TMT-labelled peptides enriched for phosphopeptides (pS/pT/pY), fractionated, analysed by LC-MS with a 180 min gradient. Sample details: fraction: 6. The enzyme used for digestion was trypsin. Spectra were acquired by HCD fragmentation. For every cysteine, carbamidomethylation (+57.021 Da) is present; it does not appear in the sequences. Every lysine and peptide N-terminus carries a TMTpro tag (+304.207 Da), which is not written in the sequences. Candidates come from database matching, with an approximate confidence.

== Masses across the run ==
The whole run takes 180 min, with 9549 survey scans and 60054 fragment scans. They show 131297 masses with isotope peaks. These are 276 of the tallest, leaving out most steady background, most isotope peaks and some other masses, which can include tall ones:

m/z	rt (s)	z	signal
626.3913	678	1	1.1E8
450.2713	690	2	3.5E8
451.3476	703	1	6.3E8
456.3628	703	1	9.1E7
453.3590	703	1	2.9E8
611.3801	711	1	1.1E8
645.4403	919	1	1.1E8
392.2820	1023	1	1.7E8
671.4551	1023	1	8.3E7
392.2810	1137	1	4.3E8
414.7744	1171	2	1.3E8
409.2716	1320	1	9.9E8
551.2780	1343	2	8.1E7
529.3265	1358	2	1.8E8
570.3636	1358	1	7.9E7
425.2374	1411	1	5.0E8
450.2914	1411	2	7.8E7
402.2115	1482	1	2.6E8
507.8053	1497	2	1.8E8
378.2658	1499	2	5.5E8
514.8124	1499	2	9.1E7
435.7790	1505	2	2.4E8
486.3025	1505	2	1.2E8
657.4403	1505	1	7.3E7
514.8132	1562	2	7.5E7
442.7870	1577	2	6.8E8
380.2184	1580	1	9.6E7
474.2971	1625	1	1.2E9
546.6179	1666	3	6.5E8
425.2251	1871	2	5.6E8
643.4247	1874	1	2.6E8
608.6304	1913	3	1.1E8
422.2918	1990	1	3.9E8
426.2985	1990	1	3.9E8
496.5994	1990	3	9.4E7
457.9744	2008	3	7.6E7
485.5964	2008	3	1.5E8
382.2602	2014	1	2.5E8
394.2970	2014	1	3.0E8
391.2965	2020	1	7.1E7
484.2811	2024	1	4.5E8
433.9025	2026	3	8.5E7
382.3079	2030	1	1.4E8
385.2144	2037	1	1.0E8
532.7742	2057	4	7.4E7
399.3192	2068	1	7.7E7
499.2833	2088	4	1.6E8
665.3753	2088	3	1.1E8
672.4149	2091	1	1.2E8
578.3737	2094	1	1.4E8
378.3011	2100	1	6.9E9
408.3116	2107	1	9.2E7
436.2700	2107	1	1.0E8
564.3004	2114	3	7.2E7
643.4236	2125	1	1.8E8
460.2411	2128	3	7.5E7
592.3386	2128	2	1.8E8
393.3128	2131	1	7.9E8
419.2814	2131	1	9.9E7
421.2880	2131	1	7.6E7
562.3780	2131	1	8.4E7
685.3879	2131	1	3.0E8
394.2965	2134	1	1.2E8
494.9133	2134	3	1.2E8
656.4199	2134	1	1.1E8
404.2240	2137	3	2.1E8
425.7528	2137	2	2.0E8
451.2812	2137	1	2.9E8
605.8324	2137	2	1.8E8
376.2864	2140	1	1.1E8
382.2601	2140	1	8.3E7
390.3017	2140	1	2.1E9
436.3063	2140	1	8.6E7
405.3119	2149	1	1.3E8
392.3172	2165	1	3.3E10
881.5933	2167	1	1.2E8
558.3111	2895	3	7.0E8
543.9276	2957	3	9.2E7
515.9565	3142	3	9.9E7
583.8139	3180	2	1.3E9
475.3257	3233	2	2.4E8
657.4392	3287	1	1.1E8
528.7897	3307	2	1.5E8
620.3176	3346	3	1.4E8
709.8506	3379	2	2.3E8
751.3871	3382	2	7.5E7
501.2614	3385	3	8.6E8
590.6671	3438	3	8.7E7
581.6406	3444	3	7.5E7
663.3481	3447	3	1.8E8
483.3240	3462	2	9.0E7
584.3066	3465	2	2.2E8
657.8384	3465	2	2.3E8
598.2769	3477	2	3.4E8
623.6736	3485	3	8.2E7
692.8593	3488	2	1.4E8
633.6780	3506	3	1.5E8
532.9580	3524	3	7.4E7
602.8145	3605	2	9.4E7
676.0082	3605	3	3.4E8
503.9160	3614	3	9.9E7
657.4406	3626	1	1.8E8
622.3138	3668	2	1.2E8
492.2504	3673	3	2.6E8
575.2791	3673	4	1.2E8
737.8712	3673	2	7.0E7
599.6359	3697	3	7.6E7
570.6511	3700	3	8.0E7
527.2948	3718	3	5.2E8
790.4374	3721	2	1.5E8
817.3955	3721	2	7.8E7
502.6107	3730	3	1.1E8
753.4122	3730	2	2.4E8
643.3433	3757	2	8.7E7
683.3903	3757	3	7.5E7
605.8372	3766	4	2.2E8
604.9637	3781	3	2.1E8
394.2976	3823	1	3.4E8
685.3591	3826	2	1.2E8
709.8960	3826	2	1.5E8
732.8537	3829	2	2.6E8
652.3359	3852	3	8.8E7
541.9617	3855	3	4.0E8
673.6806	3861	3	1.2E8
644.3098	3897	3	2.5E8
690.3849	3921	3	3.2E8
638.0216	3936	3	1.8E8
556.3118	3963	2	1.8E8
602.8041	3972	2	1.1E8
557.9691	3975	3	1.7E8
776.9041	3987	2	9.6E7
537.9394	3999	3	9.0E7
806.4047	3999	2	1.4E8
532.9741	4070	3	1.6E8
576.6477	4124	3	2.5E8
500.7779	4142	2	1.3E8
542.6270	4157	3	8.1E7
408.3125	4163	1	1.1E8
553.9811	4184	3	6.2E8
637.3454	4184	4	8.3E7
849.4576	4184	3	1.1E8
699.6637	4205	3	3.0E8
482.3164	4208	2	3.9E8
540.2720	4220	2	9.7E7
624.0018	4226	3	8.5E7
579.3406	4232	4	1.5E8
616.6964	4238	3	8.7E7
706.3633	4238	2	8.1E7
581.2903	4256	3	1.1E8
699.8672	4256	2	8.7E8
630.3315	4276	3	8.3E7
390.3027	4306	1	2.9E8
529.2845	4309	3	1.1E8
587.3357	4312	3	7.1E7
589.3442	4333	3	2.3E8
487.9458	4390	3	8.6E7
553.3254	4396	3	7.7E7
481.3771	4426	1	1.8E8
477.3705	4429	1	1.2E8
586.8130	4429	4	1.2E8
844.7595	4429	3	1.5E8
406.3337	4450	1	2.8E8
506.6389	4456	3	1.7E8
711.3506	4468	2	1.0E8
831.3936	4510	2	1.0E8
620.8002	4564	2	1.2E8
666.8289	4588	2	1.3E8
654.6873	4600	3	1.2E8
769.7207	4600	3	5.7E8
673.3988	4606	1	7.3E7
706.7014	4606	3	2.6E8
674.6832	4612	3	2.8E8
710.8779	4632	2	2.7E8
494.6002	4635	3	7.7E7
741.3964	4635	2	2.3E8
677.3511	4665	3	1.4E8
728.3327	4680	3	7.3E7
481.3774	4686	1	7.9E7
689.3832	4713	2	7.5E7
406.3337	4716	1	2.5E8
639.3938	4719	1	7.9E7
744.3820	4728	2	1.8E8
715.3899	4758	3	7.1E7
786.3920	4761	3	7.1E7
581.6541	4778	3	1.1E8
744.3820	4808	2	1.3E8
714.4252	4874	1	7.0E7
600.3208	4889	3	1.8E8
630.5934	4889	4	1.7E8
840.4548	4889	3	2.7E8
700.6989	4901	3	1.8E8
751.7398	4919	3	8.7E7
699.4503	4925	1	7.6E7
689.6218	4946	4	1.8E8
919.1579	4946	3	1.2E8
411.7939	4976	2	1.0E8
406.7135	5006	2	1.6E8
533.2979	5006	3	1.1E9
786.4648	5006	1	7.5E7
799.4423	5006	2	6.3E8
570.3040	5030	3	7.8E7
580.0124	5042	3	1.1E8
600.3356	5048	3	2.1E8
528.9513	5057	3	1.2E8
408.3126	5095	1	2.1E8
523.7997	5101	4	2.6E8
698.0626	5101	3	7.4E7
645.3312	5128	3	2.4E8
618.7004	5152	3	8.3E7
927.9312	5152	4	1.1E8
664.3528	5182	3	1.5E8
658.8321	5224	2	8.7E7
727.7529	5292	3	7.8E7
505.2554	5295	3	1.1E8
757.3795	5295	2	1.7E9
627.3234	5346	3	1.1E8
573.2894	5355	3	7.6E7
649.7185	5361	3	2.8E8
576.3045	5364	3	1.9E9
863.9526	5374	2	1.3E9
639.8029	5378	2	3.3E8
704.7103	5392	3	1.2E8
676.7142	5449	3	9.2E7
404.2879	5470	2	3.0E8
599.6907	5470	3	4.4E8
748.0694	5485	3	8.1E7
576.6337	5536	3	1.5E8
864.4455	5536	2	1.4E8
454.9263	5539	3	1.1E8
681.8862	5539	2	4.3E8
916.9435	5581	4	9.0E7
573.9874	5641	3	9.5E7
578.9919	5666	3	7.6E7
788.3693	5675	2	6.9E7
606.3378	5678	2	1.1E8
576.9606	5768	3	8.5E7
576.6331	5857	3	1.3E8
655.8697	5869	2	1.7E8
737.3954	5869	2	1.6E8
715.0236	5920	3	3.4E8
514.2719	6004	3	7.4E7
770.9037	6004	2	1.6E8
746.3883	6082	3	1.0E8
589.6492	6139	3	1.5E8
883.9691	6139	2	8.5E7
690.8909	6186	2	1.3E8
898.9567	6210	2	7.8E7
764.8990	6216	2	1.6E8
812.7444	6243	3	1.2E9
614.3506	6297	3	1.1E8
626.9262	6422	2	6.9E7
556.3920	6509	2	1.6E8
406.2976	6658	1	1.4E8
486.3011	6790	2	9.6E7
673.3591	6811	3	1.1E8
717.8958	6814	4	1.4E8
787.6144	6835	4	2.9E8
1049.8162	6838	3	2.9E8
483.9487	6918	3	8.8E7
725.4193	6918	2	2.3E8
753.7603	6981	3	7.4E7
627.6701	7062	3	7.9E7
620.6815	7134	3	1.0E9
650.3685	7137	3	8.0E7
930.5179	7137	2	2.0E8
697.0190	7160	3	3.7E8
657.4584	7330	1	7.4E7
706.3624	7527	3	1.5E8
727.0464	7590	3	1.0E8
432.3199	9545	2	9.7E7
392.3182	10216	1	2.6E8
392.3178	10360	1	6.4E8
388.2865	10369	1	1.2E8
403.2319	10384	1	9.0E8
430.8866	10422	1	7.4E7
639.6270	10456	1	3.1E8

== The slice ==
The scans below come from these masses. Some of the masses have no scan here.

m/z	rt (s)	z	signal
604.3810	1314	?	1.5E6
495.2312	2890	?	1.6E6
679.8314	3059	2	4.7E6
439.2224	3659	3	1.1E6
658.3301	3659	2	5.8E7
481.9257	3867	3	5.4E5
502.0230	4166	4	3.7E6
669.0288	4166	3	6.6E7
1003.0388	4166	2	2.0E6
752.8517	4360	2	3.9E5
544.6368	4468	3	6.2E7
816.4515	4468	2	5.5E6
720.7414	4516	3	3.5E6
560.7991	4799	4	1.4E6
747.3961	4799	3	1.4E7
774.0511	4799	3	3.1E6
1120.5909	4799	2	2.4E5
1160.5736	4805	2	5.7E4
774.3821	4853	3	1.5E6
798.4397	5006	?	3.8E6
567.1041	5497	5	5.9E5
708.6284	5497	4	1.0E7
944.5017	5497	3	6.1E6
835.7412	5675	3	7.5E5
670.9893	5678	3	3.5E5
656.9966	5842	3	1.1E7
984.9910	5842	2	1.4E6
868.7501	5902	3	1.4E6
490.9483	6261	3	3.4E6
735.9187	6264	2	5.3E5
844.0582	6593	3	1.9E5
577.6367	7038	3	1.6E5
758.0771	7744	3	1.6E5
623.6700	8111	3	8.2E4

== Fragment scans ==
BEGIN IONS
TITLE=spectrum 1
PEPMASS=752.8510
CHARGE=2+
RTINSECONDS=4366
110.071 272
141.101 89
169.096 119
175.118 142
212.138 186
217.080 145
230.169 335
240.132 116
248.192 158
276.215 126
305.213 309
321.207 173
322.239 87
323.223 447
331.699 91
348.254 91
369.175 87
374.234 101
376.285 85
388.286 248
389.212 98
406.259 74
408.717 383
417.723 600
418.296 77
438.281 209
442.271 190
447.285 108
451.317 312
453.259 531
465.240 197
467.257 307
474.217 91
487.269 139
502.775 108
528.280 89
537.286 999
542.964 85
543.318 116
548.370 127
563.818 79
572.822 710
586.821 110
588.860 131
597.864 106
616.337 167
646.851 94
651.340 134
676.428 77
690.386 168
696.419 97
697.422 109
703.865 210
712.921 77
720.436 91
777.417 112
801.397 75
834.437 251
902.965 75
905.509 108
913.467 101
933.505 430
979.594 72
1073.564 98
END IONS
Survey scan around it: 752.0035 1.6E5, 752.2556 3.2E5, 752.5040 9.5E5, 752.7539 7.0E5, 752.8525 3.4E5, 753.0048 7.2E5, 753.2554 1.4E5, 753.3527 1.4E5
Possible peptides: {"HTFSGVAS[Phospho]VES": 0.99}
Annotation:
110.071,Imm-H
217.080,y2-H2O
305.213,whole tag
408.717,b5-H2O++
417.723,b5++
442.271,b1
467.257,b6++
474.217,y5-H3PO4
502.775,b7++
537.286,b8-H3PO4++
543.318,b2
586.821,b9-H3PO4++
651.340,b10-H3PO4++
690.386,b3
703.865,prec-H3PO4++
777.417,b4
834.437,b5
905.509,a6
933.505,b6
1073.564,b8-H3PO4

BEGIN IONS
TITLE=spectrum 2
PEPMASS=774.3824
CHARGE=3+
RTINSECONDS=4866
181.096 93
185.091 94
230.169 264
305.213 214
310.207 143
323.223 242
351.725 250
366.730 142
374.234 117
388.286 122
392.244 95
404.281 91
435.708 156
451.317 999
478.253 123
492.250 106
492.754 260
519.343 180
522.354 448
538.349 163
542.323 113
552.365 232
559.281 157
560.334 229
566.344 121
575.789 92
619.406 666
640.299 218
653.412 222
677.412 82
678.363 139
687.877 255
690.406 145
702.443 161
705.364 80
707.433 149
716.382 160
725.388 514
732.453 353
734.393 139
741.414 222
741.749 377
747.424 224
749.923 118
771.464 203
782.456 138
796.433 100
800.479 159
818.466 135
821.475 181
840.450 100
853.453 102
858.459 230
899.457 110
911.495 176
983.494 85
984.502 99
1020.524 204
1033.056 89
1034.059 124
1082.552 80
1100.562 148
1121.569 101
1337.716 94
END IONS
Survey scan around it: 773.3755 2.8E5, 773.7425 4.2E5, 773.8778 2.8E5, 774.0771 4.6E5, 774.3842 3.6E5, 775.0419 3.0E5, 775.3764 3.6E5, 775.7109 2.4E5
Possible peptides: {"SPAPSNPTLS[Phospho]PST[Phospho]PAK via the M+1 peak": 0.60, "SPAPSNPT[Phospho]LSPST[Phospho]PAK via the M+1 peak": 0.10}
Annotation (first sequence):
305.213,whole tag
310.207,y3++
351.725,y4-H3PO4++
392.244,b1
451.317,y1
492.754,y6++
522.354,y2
542.323,b3-H2O
560.334,b3
619.406,y3
702.443,y4-H3PO4
840.450,b6-H2O
858.459,b6
984.502,y6

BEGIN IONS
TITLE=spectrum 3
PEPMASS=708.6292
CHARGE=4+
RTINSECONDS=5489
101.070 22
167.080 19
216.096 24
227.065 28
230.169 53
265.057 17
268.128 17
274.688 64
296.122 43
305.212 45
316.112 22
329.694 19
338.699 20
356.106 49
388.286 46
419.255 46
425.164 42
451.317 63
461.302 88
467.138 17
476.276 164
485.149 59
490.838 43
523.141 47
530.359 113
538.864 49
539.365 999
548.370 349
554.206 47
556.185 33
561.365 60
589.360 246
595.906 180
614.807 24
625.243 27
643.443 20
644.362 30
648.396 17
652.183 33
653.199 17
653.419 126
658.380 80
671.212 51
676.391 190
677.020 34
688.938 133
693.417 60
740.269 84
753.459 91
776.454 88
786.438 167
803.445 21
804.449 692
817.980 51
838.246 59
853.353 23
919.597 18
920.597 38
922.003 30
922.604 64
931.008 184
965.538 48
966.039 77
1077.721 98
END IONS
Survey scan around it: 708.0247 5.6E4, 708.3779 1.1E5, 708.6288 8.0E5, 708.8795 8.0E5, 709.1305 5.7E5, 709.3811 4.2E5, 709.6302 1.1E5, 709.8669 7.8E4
Possible peptides: {"NGLSQPS[Phospho]EEEADIPKPK": 0.99}
Annotation:
101.070,Imm-Q
216.096,int. SQ
265.057,int. PS[Phospho]
274.688,y2++
305.212,whole tag
316.112,int. EAD
419.255,b1
451.317,y1
476.276,b2
490.838,y3++
523.141,int. PS[Phospho]EE
530.359,y2-H2O
539.365,y4++
548.370,y2
561.365,a3
589.360,b3
595.906,y5++
643.443,int. IPK
648.396,a4
652.183,int. PS[Phospho]EEE
653.419,y6++
658.380,b4-H2O
676.391,b4
688.938,y7++
753.459,y8++
776.454,a5
786.438,b5-H2O
804.449,b5
817.980,y9++
965.538,y12-H3PO4++
966.039,y12-H3PO4++ M+1
1077.721,y4

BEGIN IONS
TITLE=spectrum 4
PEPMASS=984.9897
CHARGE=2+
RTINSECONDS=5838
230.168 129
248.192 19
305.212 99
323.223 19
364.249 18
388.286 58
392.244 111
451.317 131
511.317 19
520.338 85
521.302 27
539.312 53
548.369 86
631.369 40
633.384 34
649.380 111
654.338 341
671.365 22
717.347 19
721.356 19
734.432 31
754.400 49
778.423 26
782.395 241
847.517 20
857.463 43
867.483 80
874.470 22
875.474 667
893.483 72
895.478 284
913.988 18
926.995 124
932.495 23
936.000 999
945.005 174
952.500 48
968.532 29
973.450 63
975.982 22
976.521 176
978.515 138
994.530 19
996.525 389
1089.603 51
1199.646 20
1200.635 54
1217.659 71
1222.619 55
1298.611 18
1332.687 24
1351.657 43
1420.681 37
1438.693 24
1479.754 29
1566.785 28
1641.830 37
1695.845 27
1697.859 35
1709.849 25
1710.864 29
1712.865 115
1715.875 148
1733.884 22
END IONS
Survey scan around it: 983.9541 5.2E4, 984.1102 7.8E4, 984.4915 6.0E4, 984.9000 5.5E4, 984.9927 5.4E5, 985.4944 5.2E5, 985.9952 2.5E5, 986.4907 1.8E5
Possible peptides: {"SFDQLTPEES[Phospho]K": 0.99}
Annotation:
305.212,whole tag
364.249,a1
392.244,b1
451.317,y1
511.317,a2
520.338,y2-H3PO4
521.302,b2-H2O
539.312,b2
649.380,y3-H3PO4
654.338,b3
754.400,a4
778.423,y4-H3PO4
782.395,b4
867.483,a5
875.474,y5-H3PO4
895.478,b5
936.000,prec-H3PO4++
968.532,a6
973.450,y5
975.982,prec-H2O++
976.521,y6-H3PO4
978.515,b6-H2O
996.525,b6
1089.603,y7-H3PO4
1217.659,y8-H3PO4
1222.619,b8
1298.611,y8-NH3
1332.687,y9-H3PO4
1351.657,b9
1420.681,b10-H3PO4
1479.754,y10-H3PO4

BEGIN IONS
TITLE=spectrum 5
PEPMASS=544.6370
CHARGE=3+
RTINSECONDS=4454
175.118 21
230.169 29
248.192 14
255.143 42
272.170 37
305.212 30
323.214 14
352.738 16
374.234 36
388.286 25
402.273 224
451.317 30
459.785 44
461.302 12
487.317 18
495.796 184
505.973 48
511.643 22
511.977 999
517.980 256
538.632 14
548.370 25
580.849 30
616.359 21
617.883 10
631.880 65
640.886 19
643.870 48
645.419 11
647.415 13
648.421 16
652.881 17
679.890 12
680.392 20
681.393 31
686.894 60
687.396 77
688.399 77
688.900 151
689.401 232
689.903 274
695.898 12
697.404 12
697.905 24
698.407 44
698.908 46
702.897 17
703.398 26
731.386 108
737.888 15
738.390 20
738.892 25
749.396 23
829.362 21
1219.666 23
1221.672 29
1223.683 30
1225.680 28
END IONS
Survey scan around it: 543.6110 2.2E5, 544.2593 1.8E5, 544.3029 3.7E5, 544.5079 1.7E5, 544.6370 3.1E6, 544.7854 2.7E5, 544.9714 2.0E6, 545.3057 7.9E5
Possible peptides: {"S[Phospho]LEDVKPR": 0.99}
Annotation:
175.118,y1
255.143,y2-NH3
272.170,y2
305.212,whole tag
352.738,y3++
402.273,y4++
459.785,y5++
487.317,b2-H3PO4
511.977,prec-H3PO4+++
538.632,prec-H2O+++
580.849,y7++
616.359,b3-H3PO4
631.880,b6-H3PO4++
731.386,b4-H3PO4
829.362,b4

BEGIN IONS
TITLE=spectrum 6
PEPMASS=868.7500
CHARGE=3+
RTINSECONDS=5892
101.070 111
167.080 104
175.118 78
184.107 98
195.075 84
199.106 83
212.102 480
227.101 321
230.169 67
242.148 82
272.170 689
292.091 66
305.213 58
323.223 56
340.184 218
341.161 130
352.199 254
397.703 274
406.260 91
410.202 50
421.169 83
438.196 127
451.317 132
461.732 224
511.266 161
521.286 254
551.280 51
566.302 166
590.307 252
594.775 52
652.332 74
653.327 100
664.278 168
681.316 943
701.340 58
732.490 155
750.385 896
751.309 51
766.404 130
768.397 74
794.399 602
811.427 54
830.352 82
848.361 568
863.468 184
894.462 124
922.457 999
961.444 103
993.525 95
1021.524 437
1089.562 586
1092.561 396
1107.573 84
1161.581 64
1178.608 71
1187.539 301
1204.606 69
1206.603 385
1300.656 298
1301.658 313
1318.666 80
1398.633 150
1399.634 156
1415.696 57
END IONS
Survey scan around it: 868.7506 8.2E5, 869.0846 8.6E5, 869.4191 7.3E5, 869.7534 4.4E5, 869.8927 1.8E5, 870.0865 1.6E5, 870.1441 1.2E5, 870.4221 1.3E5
Possible peptides: {"TDCLQVANPNPELPSPQS[Phospho]PR": 0.98}
Annotation:
101.070,Imm-Q
175.118,y1
184.107,int. NP-CO
199.106,int. PE-CO
212.102,int. NP
227.101,int. PE
242.148,int. LQ
272.170,y2
305.213,whole tag
340.184,int. PEL
406.260,b1
410.202,int. PSPQ
438.196,int. PNPE
521.286,b2
551.280,int. PNPEL
566.302,y5-H3PO4
653.327,a3
664.278,y5
681.316,b3
750.385,y7-H3PO4
751.309,y6
766.404,a4
794.399,b4
830.352,y7-H2O
848.361,y7
863.468,y8-H3PO4
894.462,a5
922.457,b5
961.444,y8
993.525,a6
1021.524,b6
1089.562,y10-H3PO4
1092.561,b7
1178.608,a8
1187.539,y10
1206.603,b8
1300.656,y12-H3PO4
1301.658,y12-H3PO4 M+1
1398.633,y12
1399.634,y12 M+1

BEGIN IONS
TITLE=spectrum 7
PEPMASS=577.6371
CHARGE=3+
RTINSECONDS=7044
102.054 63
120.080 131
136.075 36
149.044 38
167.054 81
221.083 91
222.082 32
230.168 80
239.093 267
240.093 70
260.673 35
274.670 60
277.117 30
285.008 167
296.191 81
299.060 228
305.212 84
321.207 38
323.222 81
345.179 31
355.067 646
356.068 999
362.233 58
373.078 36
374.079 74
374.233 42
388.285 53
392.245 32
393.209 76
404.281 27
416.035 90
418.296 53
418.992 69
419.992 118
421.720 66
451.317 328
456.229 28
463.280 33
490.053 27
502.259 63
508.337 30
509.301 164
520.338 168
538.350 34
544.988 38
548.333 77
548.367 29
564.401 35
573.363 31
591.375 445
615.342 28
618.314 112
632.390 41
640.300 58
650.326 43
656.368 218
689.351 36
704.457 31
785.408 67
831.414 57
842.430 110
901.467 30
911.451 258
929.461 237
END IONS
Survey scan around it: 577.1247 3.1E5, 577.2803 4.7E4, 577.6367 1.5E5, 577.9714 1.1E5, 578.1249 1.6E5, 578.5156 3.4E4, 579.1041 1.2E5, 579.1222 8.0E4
Possible peptides: {"GFFEGSIAS[Phospho]K": 0.99}
Annotation:
102.054,Imm-E
120.080,Imm-F
260.673,y2-H3PO4++
296.191,y3-H3PO4++
305.212,whole tag
345.179,y3++
362.233,b1
393.209,y4-NH3++
451.317,y1
509.301,b2
520.338,y2-H3PO4
591.375,y3-H3PO4
618.314,y2
656.368,b3
689.351,y3
704.457,y4-H3PO4
785.408,b4
842.430,b5
901.467,a6
911.451,b6-H2O
929.461,b6

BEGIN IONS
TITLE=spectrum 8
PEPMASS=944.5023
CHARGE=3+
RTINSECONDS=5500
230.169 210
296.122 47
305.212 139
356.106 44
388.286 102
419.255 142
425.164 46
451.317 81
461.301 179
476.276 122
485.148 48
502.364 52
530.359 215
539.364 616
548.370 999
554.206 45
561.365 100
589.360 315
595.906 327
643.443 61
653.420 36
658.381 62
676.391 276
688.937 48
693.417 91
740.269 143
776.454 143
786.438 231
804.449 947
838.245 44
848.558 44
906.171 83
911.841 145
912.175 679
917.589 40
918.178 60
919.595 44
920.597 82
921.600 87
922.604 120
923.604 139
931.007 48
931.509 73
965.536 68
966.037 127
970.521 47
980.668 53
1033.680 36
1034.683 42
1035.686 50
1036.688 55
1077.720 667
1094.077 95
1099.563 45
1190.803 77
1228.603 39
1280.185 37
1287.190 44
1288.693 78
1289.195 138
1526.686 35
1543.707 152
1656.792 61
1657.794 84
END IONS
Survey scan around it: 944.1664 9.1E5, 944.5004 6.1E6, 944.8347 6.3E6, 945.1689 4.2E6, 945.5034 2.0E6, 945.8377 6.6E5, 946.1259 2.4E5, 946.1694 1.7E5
Same neutral mass as scan 3, at another charge and at about the same time. Recurring here: scan 3's b5, y1, y2, y4, y4++, y5++, y6++ and y7++.
Possible peptides: {"NGLSQPS[Phospho]EEEADIPKPK": 0.99}
Annotation:
305.212,whole tag
419.255,b1
451.317,y1
476.276,b2
530.359,y2-H2O
539.364,y4++
548.370,y2
561.365,a3
589.360,b3
595.906,y5++
643.443,int. IPK
653.420,y6++
658.381,b4-H2O
676.391,b4
688.937,y7++
776.454,a5
786.438,b5-H2O
804.449,b5
911.841,prec-H3PO4+++
965.536,y12-H3PO4++
966.037,y12-H3PO4++ M+1
970.521,b7-H3PO4
980.668,y3
1077.720,y4
1099.563,b8-H3PO4
1190.803,y5
1228.603,b9-H3PO4
1543.707,b12-H3PO4
1656.792,b13-H3PO4
1657.794,b13-H3PO4 M+1

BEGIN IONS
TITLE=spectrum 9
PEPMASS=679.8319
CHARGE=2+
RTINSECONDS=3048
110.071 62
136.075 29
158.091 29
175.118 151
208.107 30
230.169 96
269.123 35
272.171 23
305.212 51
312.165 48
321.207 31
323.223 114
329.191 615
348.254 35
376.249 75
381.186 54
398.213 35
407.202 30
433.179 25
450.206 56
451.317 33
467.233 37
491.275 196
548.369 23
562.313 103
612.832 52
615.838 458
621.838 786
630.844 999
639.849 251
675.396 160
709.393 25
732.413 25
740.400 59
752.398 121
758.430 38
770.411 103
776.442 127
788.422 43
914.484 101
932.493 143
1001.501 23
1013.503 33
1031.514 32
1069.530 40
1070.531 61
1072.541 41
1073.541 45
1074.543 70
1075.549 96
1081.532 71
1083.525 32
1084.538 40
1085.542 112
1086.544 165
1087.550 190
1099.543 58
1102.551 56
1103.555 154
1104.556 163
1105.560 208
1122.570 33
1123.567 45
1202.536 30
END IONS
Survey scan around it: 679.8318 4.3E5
Possible peptides: {"ADALTSS[Phospho]PGR": 0.98}
Annotation:
158.091,y1-NH3
175.118,y1
305.212,whole tag
312.165,y3-NH3
329.191,y3
348.254,a1
376.249,b1
398.213,y4-H3PO4
491.275,b2
562.313,b3
630.844,prec-H3PO4++
675.396,b4
758.430,b5-H2O
770.411,y8-H3PO4
776.442,b5
932.493,b7-H3PO4

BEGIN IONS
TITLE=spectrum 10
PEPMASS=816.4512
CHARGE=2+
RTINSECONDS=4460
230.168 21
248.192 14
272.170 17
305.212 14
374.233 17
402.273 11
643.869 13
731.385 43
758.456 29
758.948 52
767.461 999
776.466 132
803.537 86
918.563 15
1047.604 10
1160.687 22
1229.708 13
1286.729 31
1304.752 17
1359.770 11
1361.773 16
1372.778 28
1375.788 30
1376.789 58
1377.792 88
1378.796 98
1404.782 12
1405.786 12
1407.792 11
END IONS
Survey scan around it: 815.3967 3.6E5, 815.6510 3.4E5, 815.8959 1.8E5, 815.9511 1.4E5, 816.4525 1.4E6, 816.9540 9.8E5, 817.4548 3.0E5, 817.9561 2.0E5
Possible peptides: {"S[Phospho]LEDVKPR": 0.90}
Annotation:
272.170,y2
305.212,whole tag
402.273,y4++
731.385,b4-H3PO4
767.461,prec-H3PO4++
803.537,y4
918.563,y5
1047.604,y6
1160.687,y7

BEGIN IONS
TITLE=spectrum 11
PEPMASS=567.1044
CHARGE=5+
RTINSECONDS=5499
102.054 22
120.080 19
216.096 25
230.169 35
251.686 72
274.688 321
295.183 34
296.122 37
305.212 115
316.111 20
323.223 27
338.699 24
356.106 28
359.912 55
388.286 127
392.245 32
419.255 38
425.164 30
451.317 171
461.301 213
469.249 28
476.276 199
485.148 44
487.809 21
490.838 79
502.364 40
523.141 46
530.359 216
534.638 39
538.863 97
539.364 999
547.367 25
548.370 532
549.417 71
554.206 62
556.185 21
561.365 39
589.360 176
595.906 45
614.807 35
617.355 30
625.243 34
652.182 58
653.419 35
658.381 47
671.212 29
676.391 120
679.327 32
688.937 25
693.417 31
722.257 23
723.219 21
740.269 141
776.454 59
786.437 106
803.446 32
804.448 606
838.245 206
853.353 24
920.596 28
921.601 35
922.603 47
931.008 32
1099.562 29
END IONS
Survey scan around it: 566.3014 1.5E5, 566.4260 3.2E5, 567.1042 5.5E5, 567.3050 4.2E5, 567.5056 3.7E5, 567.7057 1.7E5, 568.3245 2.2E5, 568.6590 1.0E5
The same neutral mass as scan 8, at another charge and at about the same time. Recurring here: scan 8's b4, b5, y1, y2, y4++, y5++, y6++ and y7++.
Possible peptides: {"NGLSQPS[Phospho]EEEADIPKPK": 0.99}
Annotation:
102.054,Imm-E
216.096,int. SQ
274.688,y2++
305.212,whole tag
316.111,int. EAD
359.912,y4+++
419.255,b1
451.317,y1
476.276,b2
490.838,y3++
523.141,int. PS[Phospho]EE
530.359,y2-H2O
539.364,y4++
548.370,y2
561.365,a3
589.360,b3
595.906,y5++
652.182,int. PS[Phospho]EEE
653.419,y6++
658.381,b4-H2O
676.391,b4
688.937,y7++
723.219,int. PS[Phospho]EEEA
776.454,a5
786.437,b5-H2O
804.448,b5
1099.562,b8-H3PO4

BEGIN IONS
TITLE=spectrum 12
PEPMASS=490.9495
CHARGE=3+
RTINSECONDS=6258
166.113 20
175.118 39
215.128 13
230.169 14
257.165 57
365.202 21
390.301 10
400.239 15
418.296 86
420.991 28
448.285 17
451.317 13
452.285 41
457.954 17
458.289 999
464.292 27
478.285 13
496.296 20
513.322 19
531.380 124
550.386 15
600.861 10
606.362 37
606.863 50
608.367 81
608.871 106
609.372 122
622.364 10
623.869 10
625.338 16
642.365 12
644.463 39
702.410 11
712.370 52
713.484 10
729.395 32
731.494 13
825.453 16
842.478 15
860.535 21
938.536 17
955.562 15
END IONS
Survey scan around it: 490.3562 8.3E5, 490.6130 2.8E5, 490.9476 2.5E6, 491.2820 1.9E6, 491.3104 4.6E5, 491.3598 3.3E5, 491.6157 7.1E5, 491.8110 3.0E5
Possible peptides: {"ILLSELS[Phospho]RR": 0.99}
Annotation:
166.113,y2++
175.118,y1
257.165,y4-H3PO4++
365.202,y6-H3PO4++
390.301,a1
400.239,y3-H3PO4
418.296,b1
458.289,prec-H3PO4+++
478.285,y8-H3PO4++
513.322,y4-H3PO4
531.380,b2
642.365,y5-H3PO4
644.463,b3
713.484,b4-H2O
729.395,y6-H3PO4
731.494,b4
842.478,y7-H3PO4
860.535,b5
955.562,y8-H3PO4

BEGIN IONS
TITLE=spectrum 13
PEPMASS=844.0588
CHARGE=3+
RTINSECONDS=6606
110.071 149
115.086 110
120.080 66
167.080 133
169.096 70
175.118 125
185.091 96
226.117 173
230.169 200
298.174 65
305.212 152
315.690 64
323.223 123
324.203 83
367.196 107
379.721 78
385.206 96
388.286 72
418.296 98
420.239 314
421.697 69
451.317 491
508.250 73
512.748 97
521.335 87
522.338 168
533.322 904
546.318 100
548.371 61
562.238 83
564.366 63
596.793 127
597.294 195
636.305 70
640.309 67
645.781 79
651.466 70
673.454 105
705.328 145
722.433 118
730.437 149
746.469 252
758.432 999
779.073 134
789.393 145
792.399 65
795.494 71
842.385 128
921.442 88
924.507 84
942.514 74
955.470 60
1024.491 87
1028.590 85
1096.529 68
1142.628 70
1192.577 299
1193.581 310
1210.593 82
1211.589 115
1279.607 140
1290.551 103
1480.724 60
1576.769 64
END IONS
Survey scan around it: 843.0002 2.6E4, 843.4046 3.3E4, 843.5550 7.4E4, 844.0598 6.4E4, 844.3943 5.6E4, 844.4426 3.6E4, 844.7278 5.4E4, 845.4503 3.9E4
Possible peptides: {"DLPQPSLSPAS[Phospho]LHS[Phospho]QGFER": 0.90, "DLPQPSLS[Phospho]PASLHS[Phospho]QGFER": 0.05}
Annotation (first sequence):
110.071,Imm-H
120.080,Imm-F
175.118,y1
226.117,y3++
298.174,int. PSL
305.212,whole tag
385.206,int. PSLS
420.239,b1
421.697,y7-H3PO4++
508.250,y4
533.322,b2
636.305,y5
645.781,y11-H3PO4++
705.328,y6-H3PO4
730.437,a4
758.432,b4
842.385,y7-H3PO4
924.507,b6-H2O
942.514,b6
955.470,y8-H3PO4
1142.628,b8
1290.551,y11-H3PO4

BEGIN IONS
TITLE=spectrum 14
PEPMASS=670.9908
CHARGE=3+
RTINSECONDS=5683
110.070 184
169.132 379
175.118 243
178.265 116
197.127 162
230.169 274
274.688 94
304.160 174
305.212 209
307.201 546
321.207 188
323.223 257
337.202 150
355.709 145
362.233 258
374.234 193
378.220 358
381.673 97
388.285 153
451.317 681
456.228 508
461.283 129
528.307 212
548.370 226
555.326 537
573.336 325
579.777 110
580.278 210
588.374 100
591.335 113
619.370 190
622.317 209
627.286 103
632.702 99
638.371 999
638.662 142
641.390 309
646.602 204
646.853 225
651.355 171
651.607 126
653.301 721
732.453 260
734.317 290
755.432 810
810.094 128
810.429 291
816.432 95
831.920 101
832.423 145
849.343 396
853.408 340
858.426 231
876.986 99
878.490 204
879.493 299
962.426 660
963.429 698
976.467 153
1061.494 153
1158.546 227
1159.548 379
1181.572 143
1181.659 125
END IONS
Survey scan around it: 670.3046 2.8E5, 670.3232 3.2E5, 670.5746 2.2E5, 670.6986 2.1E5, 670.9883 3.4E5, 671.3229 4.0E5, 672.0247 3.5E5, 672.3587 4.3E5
Possible peptides: {"GPS[Phospho]LNPVLDYDHGSR": 0.99}
Annotation:
110.070,Imm-H
175.118,y1
305.212,whole tag
362.233,b1
456.228,y4
528.307,b3-H3PO4
579.777,y10++
641.390,b4-H3PO4
734.317,y6
755.432,b5-H3PO4
849.343,y7
853.408,b5
962.426,y8
963.429,y8 M+1
1061.494,y9
1158.546,y10

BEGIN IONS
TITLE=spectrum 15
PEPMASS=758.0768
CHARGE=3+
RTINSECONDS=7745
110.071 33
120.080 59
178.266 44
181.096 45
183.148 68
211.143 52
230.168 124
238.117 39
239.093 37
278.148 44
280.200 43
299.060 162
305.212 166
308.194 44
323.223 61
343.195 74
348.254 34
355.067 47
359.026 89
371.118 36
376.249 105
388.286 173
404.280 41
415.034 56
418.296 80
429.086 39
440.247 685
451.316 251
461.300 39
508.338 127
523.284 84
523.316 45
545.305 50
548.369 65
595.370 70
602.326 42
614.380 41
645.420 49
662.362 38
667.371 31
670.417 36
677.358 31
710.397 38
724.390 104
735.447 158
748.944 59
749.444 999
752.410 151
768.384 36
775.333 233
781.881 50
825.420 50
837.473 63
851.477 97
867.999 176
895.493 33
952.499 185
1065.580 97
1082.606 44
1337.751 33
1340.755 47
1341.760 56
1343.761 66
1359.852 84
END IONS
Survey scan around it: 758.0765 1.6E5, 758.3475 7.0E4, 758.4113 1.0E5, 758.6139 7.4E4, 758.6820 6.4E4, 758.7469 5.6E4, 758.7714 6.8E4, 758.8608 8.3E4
Possible peptides: {"AFGSGIDIKPGT[Phospho]PPIGG": 0.99}
Annotation:
120.080,Imm-F
183.148,int. PI-CO
211.143,int. PI
305.212,whole tag
308.194,int. PPI
343.195,y4
348.254,a1
376.249,b1
440.247,y5
523.284,y6-H3PO4
523.316,b2
667.371,b4
677.358,y8-H3PO4
724.390,b5
749.444,b9++
775.333,y8
837.473,b6
867.999,b12-H3PO4++
952.499,b7
1065.580,b8

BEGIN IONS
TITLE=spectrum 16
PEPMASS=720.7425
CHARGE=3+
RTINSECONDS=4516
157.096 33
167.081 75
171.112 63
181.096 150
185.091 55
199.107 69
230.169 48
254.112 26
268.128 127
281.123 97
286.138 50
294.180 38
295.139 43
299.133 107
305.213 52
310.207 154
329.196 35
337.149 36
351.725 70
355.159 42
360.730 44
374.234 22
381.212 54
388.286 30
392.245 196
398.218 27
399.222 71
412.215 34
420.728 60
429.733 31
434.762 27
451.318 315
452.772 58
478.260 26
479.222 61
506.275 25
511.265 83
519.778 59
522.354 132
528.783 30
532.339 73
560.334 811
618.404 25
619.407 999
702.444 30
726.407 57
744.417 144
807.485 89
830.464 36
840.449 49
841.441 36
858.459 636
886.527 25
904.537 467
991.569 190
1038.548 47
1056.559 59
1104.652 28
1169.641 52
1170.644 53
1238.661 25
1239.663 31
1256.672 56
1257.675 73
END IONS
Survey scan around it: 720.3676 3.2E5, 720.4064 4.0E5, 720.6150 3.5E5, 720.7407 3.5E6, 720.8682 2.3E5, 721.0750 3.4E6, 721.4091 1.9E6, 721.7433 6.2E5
Possible peptides: {"SPAPSNPTLSPSTPAK": 0.99}
Annotation:
157.096,int. PS-CO
167.081,int. PS-H2O
171.112,int. PT-CO
181.096,int. PT-H2O
185.091,int. PS
199.107,int. PT
268.128,int. PST-H2O
281.123,int. PSN-H2O
286.138,int. PST
299.133,int. PSN
305.213,whole tag
310.207,y3++
351.725,y4-H2O++
360.730,y4++
392.245,b1
399.222,int. PTLS
451.318,y1
452.772,y6++
522.354,y2
532.339,a3
560.334,b3
619.407,y3
702.444,y4-H2O
726.407,b5-H2O
744.417,b5
807.485,y5
830.464,a6
840.449,b6-H2O
841.441,b6-NH3
858.459,b6
886.527,y6-H2O
904.537,y6
991.569,y7
1038.548,b8-H2O
1056.559,b8
1104.652,y8
1169.641,b9
1170.644,b9 M+1
1238.661,b10-H2O
1239.663,b10-H2O M+1
1256.672,b10
1257.675,b10 M+1

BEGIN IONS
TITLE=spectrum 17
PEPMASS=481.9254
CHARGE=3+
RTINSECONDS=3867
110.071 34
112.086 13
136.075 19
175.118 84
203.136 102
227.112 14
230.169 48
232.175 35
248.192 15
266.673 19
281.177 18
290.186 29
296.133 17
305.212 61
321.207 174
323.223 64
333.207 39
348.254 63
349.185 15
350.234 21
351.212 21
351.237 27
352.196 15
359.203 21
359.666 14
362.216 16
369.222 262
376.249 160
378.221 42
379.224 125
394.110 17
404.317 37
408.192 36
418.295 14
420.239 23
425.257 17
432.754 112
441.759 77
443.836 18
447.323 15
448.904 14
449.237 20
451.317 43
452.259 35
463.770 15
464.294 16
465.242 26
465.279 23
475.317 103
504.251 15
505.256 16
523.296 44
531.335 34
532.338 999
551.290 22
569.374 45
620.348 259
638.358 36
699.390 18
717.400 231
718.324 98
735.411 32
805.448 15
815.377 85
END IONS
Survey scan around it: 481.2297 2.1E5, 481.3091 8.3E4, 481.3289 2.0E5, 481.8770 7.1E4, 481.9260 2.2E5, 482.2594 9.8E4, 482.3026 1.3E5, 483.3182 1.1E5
Possible peptides: {"AVGPPPAT[Phospho]PPR": 0.99}
Annotation:
112.086,Imm-R-NH3
175.118,y1
305.212,whole tag
348.254,a1
349.185,int. GPPP
351.212,y3-H2O
352.196,y3-NH3
359.203,y7-H3PO4++
359.666,y6++
369.222,y3
376.249,b1
408.192,y7++
447.323,a2
452.259,y4-H3PO4
475.317,b2
523.296,y5-H3PO4
532.338,b3
620.348,y6-H3PO4
717.400,y7-H3PO4
718.324,y6
815.377,y7

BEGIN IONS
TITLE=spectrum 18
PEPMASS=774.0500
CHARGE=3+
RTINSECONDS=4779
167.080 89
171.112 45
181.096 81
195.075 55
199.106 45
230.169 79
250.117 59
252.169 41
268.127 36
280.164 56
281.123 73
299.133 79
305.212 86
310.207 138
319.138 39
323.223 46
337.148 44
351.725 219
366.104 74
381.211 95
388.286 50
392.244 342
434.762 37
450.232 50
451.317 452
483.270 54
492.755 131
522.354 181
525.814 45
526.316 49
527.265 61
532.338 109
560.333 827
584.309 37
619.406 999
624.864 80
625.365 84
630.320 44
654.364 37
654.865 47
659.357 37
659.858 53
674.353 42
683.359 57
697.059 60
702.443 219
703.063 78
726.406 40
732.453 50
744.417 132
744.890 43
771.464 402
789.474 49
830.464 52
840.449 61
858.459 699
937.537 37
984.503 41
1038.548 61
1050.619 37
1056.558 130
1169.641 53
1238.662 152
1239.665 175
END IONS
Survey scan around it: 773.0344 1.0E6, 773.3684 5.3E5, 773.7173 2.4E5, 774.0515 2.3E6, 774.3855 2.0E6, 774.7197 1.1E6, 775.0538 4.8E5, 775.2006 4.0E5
Compared with scan 16, this peptide measures about 159.92 Da heavier. The peaks in common include scan 16's b5, b6, b8, b9, y1, y2, y3 and y3++.
Possible peptides: {"SPAPSNPTLS[Phospho]PST[Phospho]PAK": 0.98}
Annotation:
171.112,int. PT-CO
181.096,int. PT-H2O
199.106,int. PT
281.123,int. PSN-H2O
299.133,int. PSN
305.212,whole tag
310.207,y3++
351.725,y4-H3PO4++
366.104,int. PST[Phospho]
392.244,b1
451.317,y1
492.755,y6++
522.354,y2
527.265,y7-H3PO4++
532.338,a3
560.333,b3
619.406,y3
702.443,y4-H3PO4
726.406,b5-H2O
744.417,b5
789.474,y5-H3PO4
830.464,a6
840.449,b6-H2O
858.459,b6
984.503,y6
1038.548,b8-H2O
1056.558,b8
1169.641,b9
1238.662,b10-H3PO4
1239.665,b10-H3PO4 M+1

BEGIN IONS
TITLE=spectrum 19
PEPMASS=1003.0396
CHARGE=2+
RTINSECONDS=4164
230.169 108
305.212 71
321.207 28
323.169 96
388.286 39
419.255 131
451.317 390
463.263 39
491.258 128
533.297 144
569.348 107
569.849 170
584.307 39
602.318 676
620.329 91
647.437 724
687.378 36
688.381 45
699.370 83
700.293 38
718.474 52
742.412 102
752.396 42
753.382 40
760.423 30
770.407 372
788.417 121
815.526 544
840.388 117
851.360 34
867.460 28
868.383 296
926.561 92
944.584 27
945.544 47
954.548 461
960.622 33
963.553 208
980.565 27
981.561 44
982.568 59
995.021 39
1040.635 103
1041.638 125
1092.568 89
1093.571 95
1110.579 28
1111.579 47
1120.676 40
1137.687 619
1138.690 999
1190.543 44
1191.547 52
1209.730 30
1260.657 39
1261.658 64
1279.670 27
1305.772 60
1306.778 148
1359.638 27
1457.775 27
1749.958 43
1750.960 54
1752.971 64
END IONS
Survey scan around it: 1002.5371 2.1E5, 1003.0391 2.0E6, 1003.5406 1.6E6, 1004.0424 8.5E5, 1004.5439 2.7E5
Possible peptides: {"NNS[Phospho]PAPPQPAPVK": 0.99}
Annotation:
305.212,whole tag
323.169,int. PPQ
419.255,b1
451.317,y1
491.258,int. PAPPQ
533.297,b2
569.348,y8++
602.318,b3-H3PO4
647.437,y3
699.370,b4-H3PO4
700.293,b3
718.474,y4
770.407,b5-H3PO4
815.526,y5
840.388,a5
851.360,b5-NH3
867.460,b6-H3PO4
868.383,b5
926.561,y6-NH3
1040.635,y7
1041.638,y7 M+1
1092.568,b8-H3PO4
1093.571,b8-H3PO4 M+1
1137.687,y8
1190.543,b8
1191.547,b8 M+1
1260.657,b10-H3PO4
1305.772,y10

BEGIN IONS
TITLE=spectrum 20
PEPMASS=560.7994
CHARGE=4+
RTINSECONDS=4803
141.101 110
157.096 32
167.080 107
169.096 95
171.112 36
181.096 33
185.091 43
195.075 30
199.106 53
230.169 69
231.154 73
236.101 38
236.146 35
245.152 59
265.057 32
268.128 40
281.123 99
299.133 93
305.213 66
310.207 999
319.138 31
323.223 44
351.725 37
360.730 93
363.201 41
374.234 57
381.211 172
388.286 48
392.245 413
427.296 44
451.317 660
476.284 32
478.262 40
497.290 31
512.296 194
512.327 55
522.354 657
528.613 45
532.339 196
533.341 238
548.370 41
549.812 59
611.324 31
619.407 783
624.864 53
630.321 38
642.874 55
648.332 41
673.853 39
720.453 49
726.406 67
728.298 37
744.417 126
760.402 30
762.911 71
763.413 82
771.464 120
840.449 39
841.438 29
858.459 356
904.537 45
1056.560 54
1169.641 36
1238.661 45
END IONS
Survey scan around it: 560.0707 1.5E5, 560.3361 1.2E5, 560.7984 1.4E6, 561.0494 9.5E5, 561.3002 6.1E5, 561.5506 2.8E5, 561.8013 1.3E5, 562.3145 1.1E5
Relative to scan 18, the neutral mass is about 79.96 Da lighter. Recurring here: that scan's b5, b6, b8, b9, y1, y2, y3 and y3++. Shifted by that mass: scan 18's y6 to 904.537.
Possible peptides: {"SPAPSNPTLS[Phospho]PSTPAK": 0.98}
Annotation:
141.101,int. PA-CO
157.096,int. PS-CO
167.080,int. PS-H2O
169.096,int. PA
171.112,int. PT-CO
181.096,int. PT-H2O
185.091,int. PS
199.106,int. PT
265.057,int. S[Phospho]P
281.123,int. PSN-H2O
299.133,int. PSN
305.213,whole tag
310.207,y3++
351.725,y4-H2O++
360.730,y4++
392.245,b1
451.317,y1
522.354,y2
532.339,a3
619.407,y3
642.874,y10-H3PO4++
720.453,y4
726.406,b5-H2O
744.417,b5
840.449,b6-H2O
841.438,b6-NH3
858.459,b6
904.537,y6
1056.560,b8
1169.641,b9
1238.661,b10-H3PO4

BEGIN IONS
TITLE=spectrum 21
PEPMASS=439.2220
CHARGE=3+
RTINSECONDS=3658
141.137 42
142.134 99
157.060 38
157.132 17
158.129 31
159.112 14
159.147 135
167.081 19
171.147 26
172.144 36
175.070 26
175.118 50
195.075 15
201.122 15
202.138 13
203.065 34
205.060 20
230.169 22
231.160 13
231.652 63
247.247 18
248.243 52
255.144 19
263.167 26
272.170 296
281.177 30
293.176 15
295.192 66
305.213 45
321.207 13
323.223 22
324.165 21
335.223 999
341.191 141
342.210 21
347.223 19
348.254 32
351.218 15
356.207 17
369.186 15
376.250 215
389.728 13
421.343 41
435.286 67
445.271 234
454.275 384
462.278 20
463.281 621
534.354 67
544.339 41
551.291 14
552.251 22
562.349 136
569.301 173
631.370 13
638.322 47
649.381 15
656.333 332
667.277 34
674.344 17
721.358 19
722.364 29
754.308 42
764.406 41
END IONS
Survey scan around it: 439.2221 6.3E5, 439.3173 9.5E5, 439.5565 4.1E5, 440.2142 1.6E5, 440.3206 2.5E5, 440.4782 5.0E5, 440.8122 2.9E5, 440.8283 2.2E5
Possible peptides: {"ASVSDLS[Phospho]PR": 0.98}
Annotation:
175.070,int. SD-CO
175.118,y1
203.065,int. SD
255.144,y2-NH3
272.170,y2
305.213,whole tag
341.191,y3-H3PO4
348.254,a1
376.250,b1
435.286,a2
445.271,b2-H2O
454.275,y4-H3PO4
463.281,b2
534.354,a3
544.339,b3-H2O
552.251,y4
562.349,b3
569.301,y5-H3PO4
631.370,b4-H2O
649.381,b4
656.333,y6-H3PO4
667.277,y5
754.308,y6
764.406,b5

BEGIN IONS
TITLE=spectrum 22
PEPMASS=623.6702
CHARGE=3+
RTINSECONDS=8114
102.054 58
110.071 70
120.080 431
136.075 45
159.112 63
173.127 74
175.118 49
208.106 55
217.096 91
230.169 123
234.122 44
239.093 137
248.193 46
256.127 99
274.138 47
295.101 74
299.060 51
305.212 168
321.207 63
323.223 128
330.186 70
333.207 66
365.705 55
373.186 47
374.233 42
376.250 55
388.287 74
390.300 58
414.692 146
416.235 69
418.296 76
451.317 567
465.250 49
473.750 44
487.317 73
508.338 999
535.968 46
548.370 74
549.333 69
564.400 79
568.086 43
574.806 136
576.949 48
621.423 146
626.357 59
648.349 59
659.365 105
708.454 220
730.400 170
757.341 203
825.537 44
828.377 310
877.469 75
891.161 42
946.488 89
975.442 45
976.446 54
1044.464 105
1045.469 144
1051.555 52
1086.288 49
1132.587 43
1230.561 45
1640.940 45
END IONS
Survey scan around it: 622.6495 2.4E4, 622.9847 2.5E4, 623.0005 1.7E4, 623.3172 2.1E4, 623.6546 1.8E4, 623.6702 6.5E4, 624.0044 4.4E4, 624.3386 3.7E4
Possible peptides: {"S[Phospho]LGDAFSVSLGK": 0.98}
Annotation:
120.080,Imm-F
256.127,int. SVS-H2O
274.138,int. SVS
305.212,whole tag
451.317,y1
487.317,b2-H3PO4
508.338,y2
621.423,y3
659.365,b4-H3PO4
708.454,y4
730.400,b5-H3PO4
757.341,b4
828.377,b5
877.469,b6-H3PO4
975.442,b6
976.446,b6 M+1
1044.464,b7-H2O
1230.561,b9-H2O

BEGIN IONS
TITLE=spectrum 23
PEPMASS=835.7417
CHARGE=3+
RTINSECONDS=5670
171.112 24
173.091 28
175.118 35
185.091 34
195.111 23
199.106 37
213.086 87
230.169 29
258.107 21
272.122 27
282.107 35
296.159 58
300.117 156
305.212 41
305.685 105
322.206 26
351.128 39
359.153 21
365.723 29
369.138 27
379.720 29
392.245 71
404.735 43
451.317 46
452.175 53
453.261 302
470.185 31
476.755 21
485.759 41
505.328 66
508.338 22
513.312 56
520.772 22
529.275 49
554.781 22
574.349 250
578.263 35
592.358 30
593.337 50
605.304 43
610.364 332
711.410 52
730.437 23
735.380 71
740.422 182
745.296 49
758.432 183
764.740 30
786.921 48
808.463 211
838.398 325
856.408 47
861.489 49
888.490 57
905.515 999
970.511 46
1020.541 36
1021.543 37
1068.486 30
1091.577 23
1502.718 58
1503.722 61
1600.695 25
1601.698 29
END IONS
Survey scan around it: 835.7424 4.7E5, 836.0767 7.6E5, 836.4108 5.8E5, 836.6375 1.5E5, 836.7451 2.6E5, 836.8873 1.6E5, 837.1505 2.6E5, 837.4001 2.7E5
Possible peptides: {"SLS[Phospho]PSPDSSTAADPPTPPQLR": 0.80, "SLSPS[Phospho]PDSSTAADPPTPPQLR": 0.20}
Annotation (first sequence):
171.112,int. PT-CO
173.091,int. TA
175.118,y1
185.091,int. PS
195.111,int. PP
199.106,int. PT
213.086,int. PD
258.107,int. AAD
282.107,int. SPD-H2O
296.159,int. PPT
300.117,int. SPD
305.212,whole tag
305.685,y5++
359.153,int. TAAD
392.245,b1
404.735,y7++
453.261,y8++
505.328,b2
513.312,y4
574.349,b3-H3PO4
593.337,y5-NH3
610.364,y5
711.410,y6
758.432,b5-H3PO4
808.463,y7
838.398,b5-H2O
856.408,b5
888.490,y8-NH3
905.515,y8
970.511,b7-H3PO4
1020.541,y9
1021.543,y9 M+1
1068.486,b7
1091.577,y10
1502.718,b13-H3PO4
1503.722,b13-H3PO4 M+1
1600.695,b13
1601.698,b13 M+1

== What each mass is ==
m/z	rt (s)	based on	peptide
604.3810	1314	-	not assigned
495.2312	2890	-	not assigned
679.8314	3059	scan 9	ADALTSS[Phospho]PGR
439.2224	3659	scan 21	ASVSDLS[Phospho]PR
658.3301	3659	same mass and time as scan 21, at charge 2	ASVSDLS[Phospho]PR
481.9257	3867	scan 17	AVGPPPAT[Phospho]PPR
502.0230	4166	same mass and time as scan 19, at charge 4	NNS[Phospho]PAPPQPAPVK
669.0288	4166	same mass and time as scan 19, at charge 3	NNS[Phospho]PAPPQPAPVK
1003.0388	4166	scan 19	NNS[Phospho]PAPPQPAPVK
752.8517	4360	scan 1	HTFSGVAS[Phospho]VES
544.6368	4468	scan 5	S[Phospho]LEDVKPR
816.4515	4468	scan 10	S[Phospho]LEDVKPR
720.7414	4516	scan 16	SPAPSNPTLSPSTPAK
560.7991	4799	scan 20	SPAPSNPTLS[Phospho]PSTPAK
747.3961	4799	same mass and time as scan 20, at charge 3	SPAPSNPTLS[Phospho]PSTPAK
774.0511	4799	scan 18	SPAPSNPTLS[Phospho]PST[Phospho]PAK
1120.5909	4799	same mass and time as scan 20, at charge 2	SPAPSNPTLS[Phospho]PSTPAK
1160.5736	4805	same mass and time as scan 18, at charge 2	SPAPSNPTLS[Phospho]PST[Phospho]PAK
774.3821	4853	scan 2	SPAPSNPTLS[Phospho]PST[Phospho]PAK via the M+1 peak (uncertain)
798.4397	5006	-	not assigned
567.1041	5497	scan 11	NGLSQPS[Phospho]EEEADIPKPK
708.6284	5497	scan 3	NGLSQPS[Phospho]EEEADIPKPK
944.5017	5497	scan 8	NGLSQPS[Phospho]EEEADIPKPK
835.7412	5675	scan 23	SLS[Phospho]PSPDSSTAADPPTPPQLR (site uncertain)
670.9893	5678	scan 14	GPS[Phospho]LNPVLDYDHGSR
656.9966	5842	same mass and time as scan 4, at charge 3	SFDQLTPEES[Phospho]K
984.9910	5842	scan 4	SFDQLTPEES[Phospho]K
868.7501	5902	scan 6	TDCLQVANPNPELPSPQS[Phospho]PR
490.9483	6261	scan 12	ILLSELS[Phospho]RR
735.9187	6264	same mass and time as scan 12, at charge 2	ILLSELS[Phospho]RR
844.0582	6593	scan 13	DLPQPSLSPAS[Phospho]LHS[Phospho]QGFER (site uncertain)
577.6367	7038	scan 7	GFFEGSIAS[Phospho]K
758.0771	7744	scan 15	AFGSGIDIKPGT[Phospho]PPIGG
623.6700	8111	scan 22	S[Phospho]LGDAFSVSLGK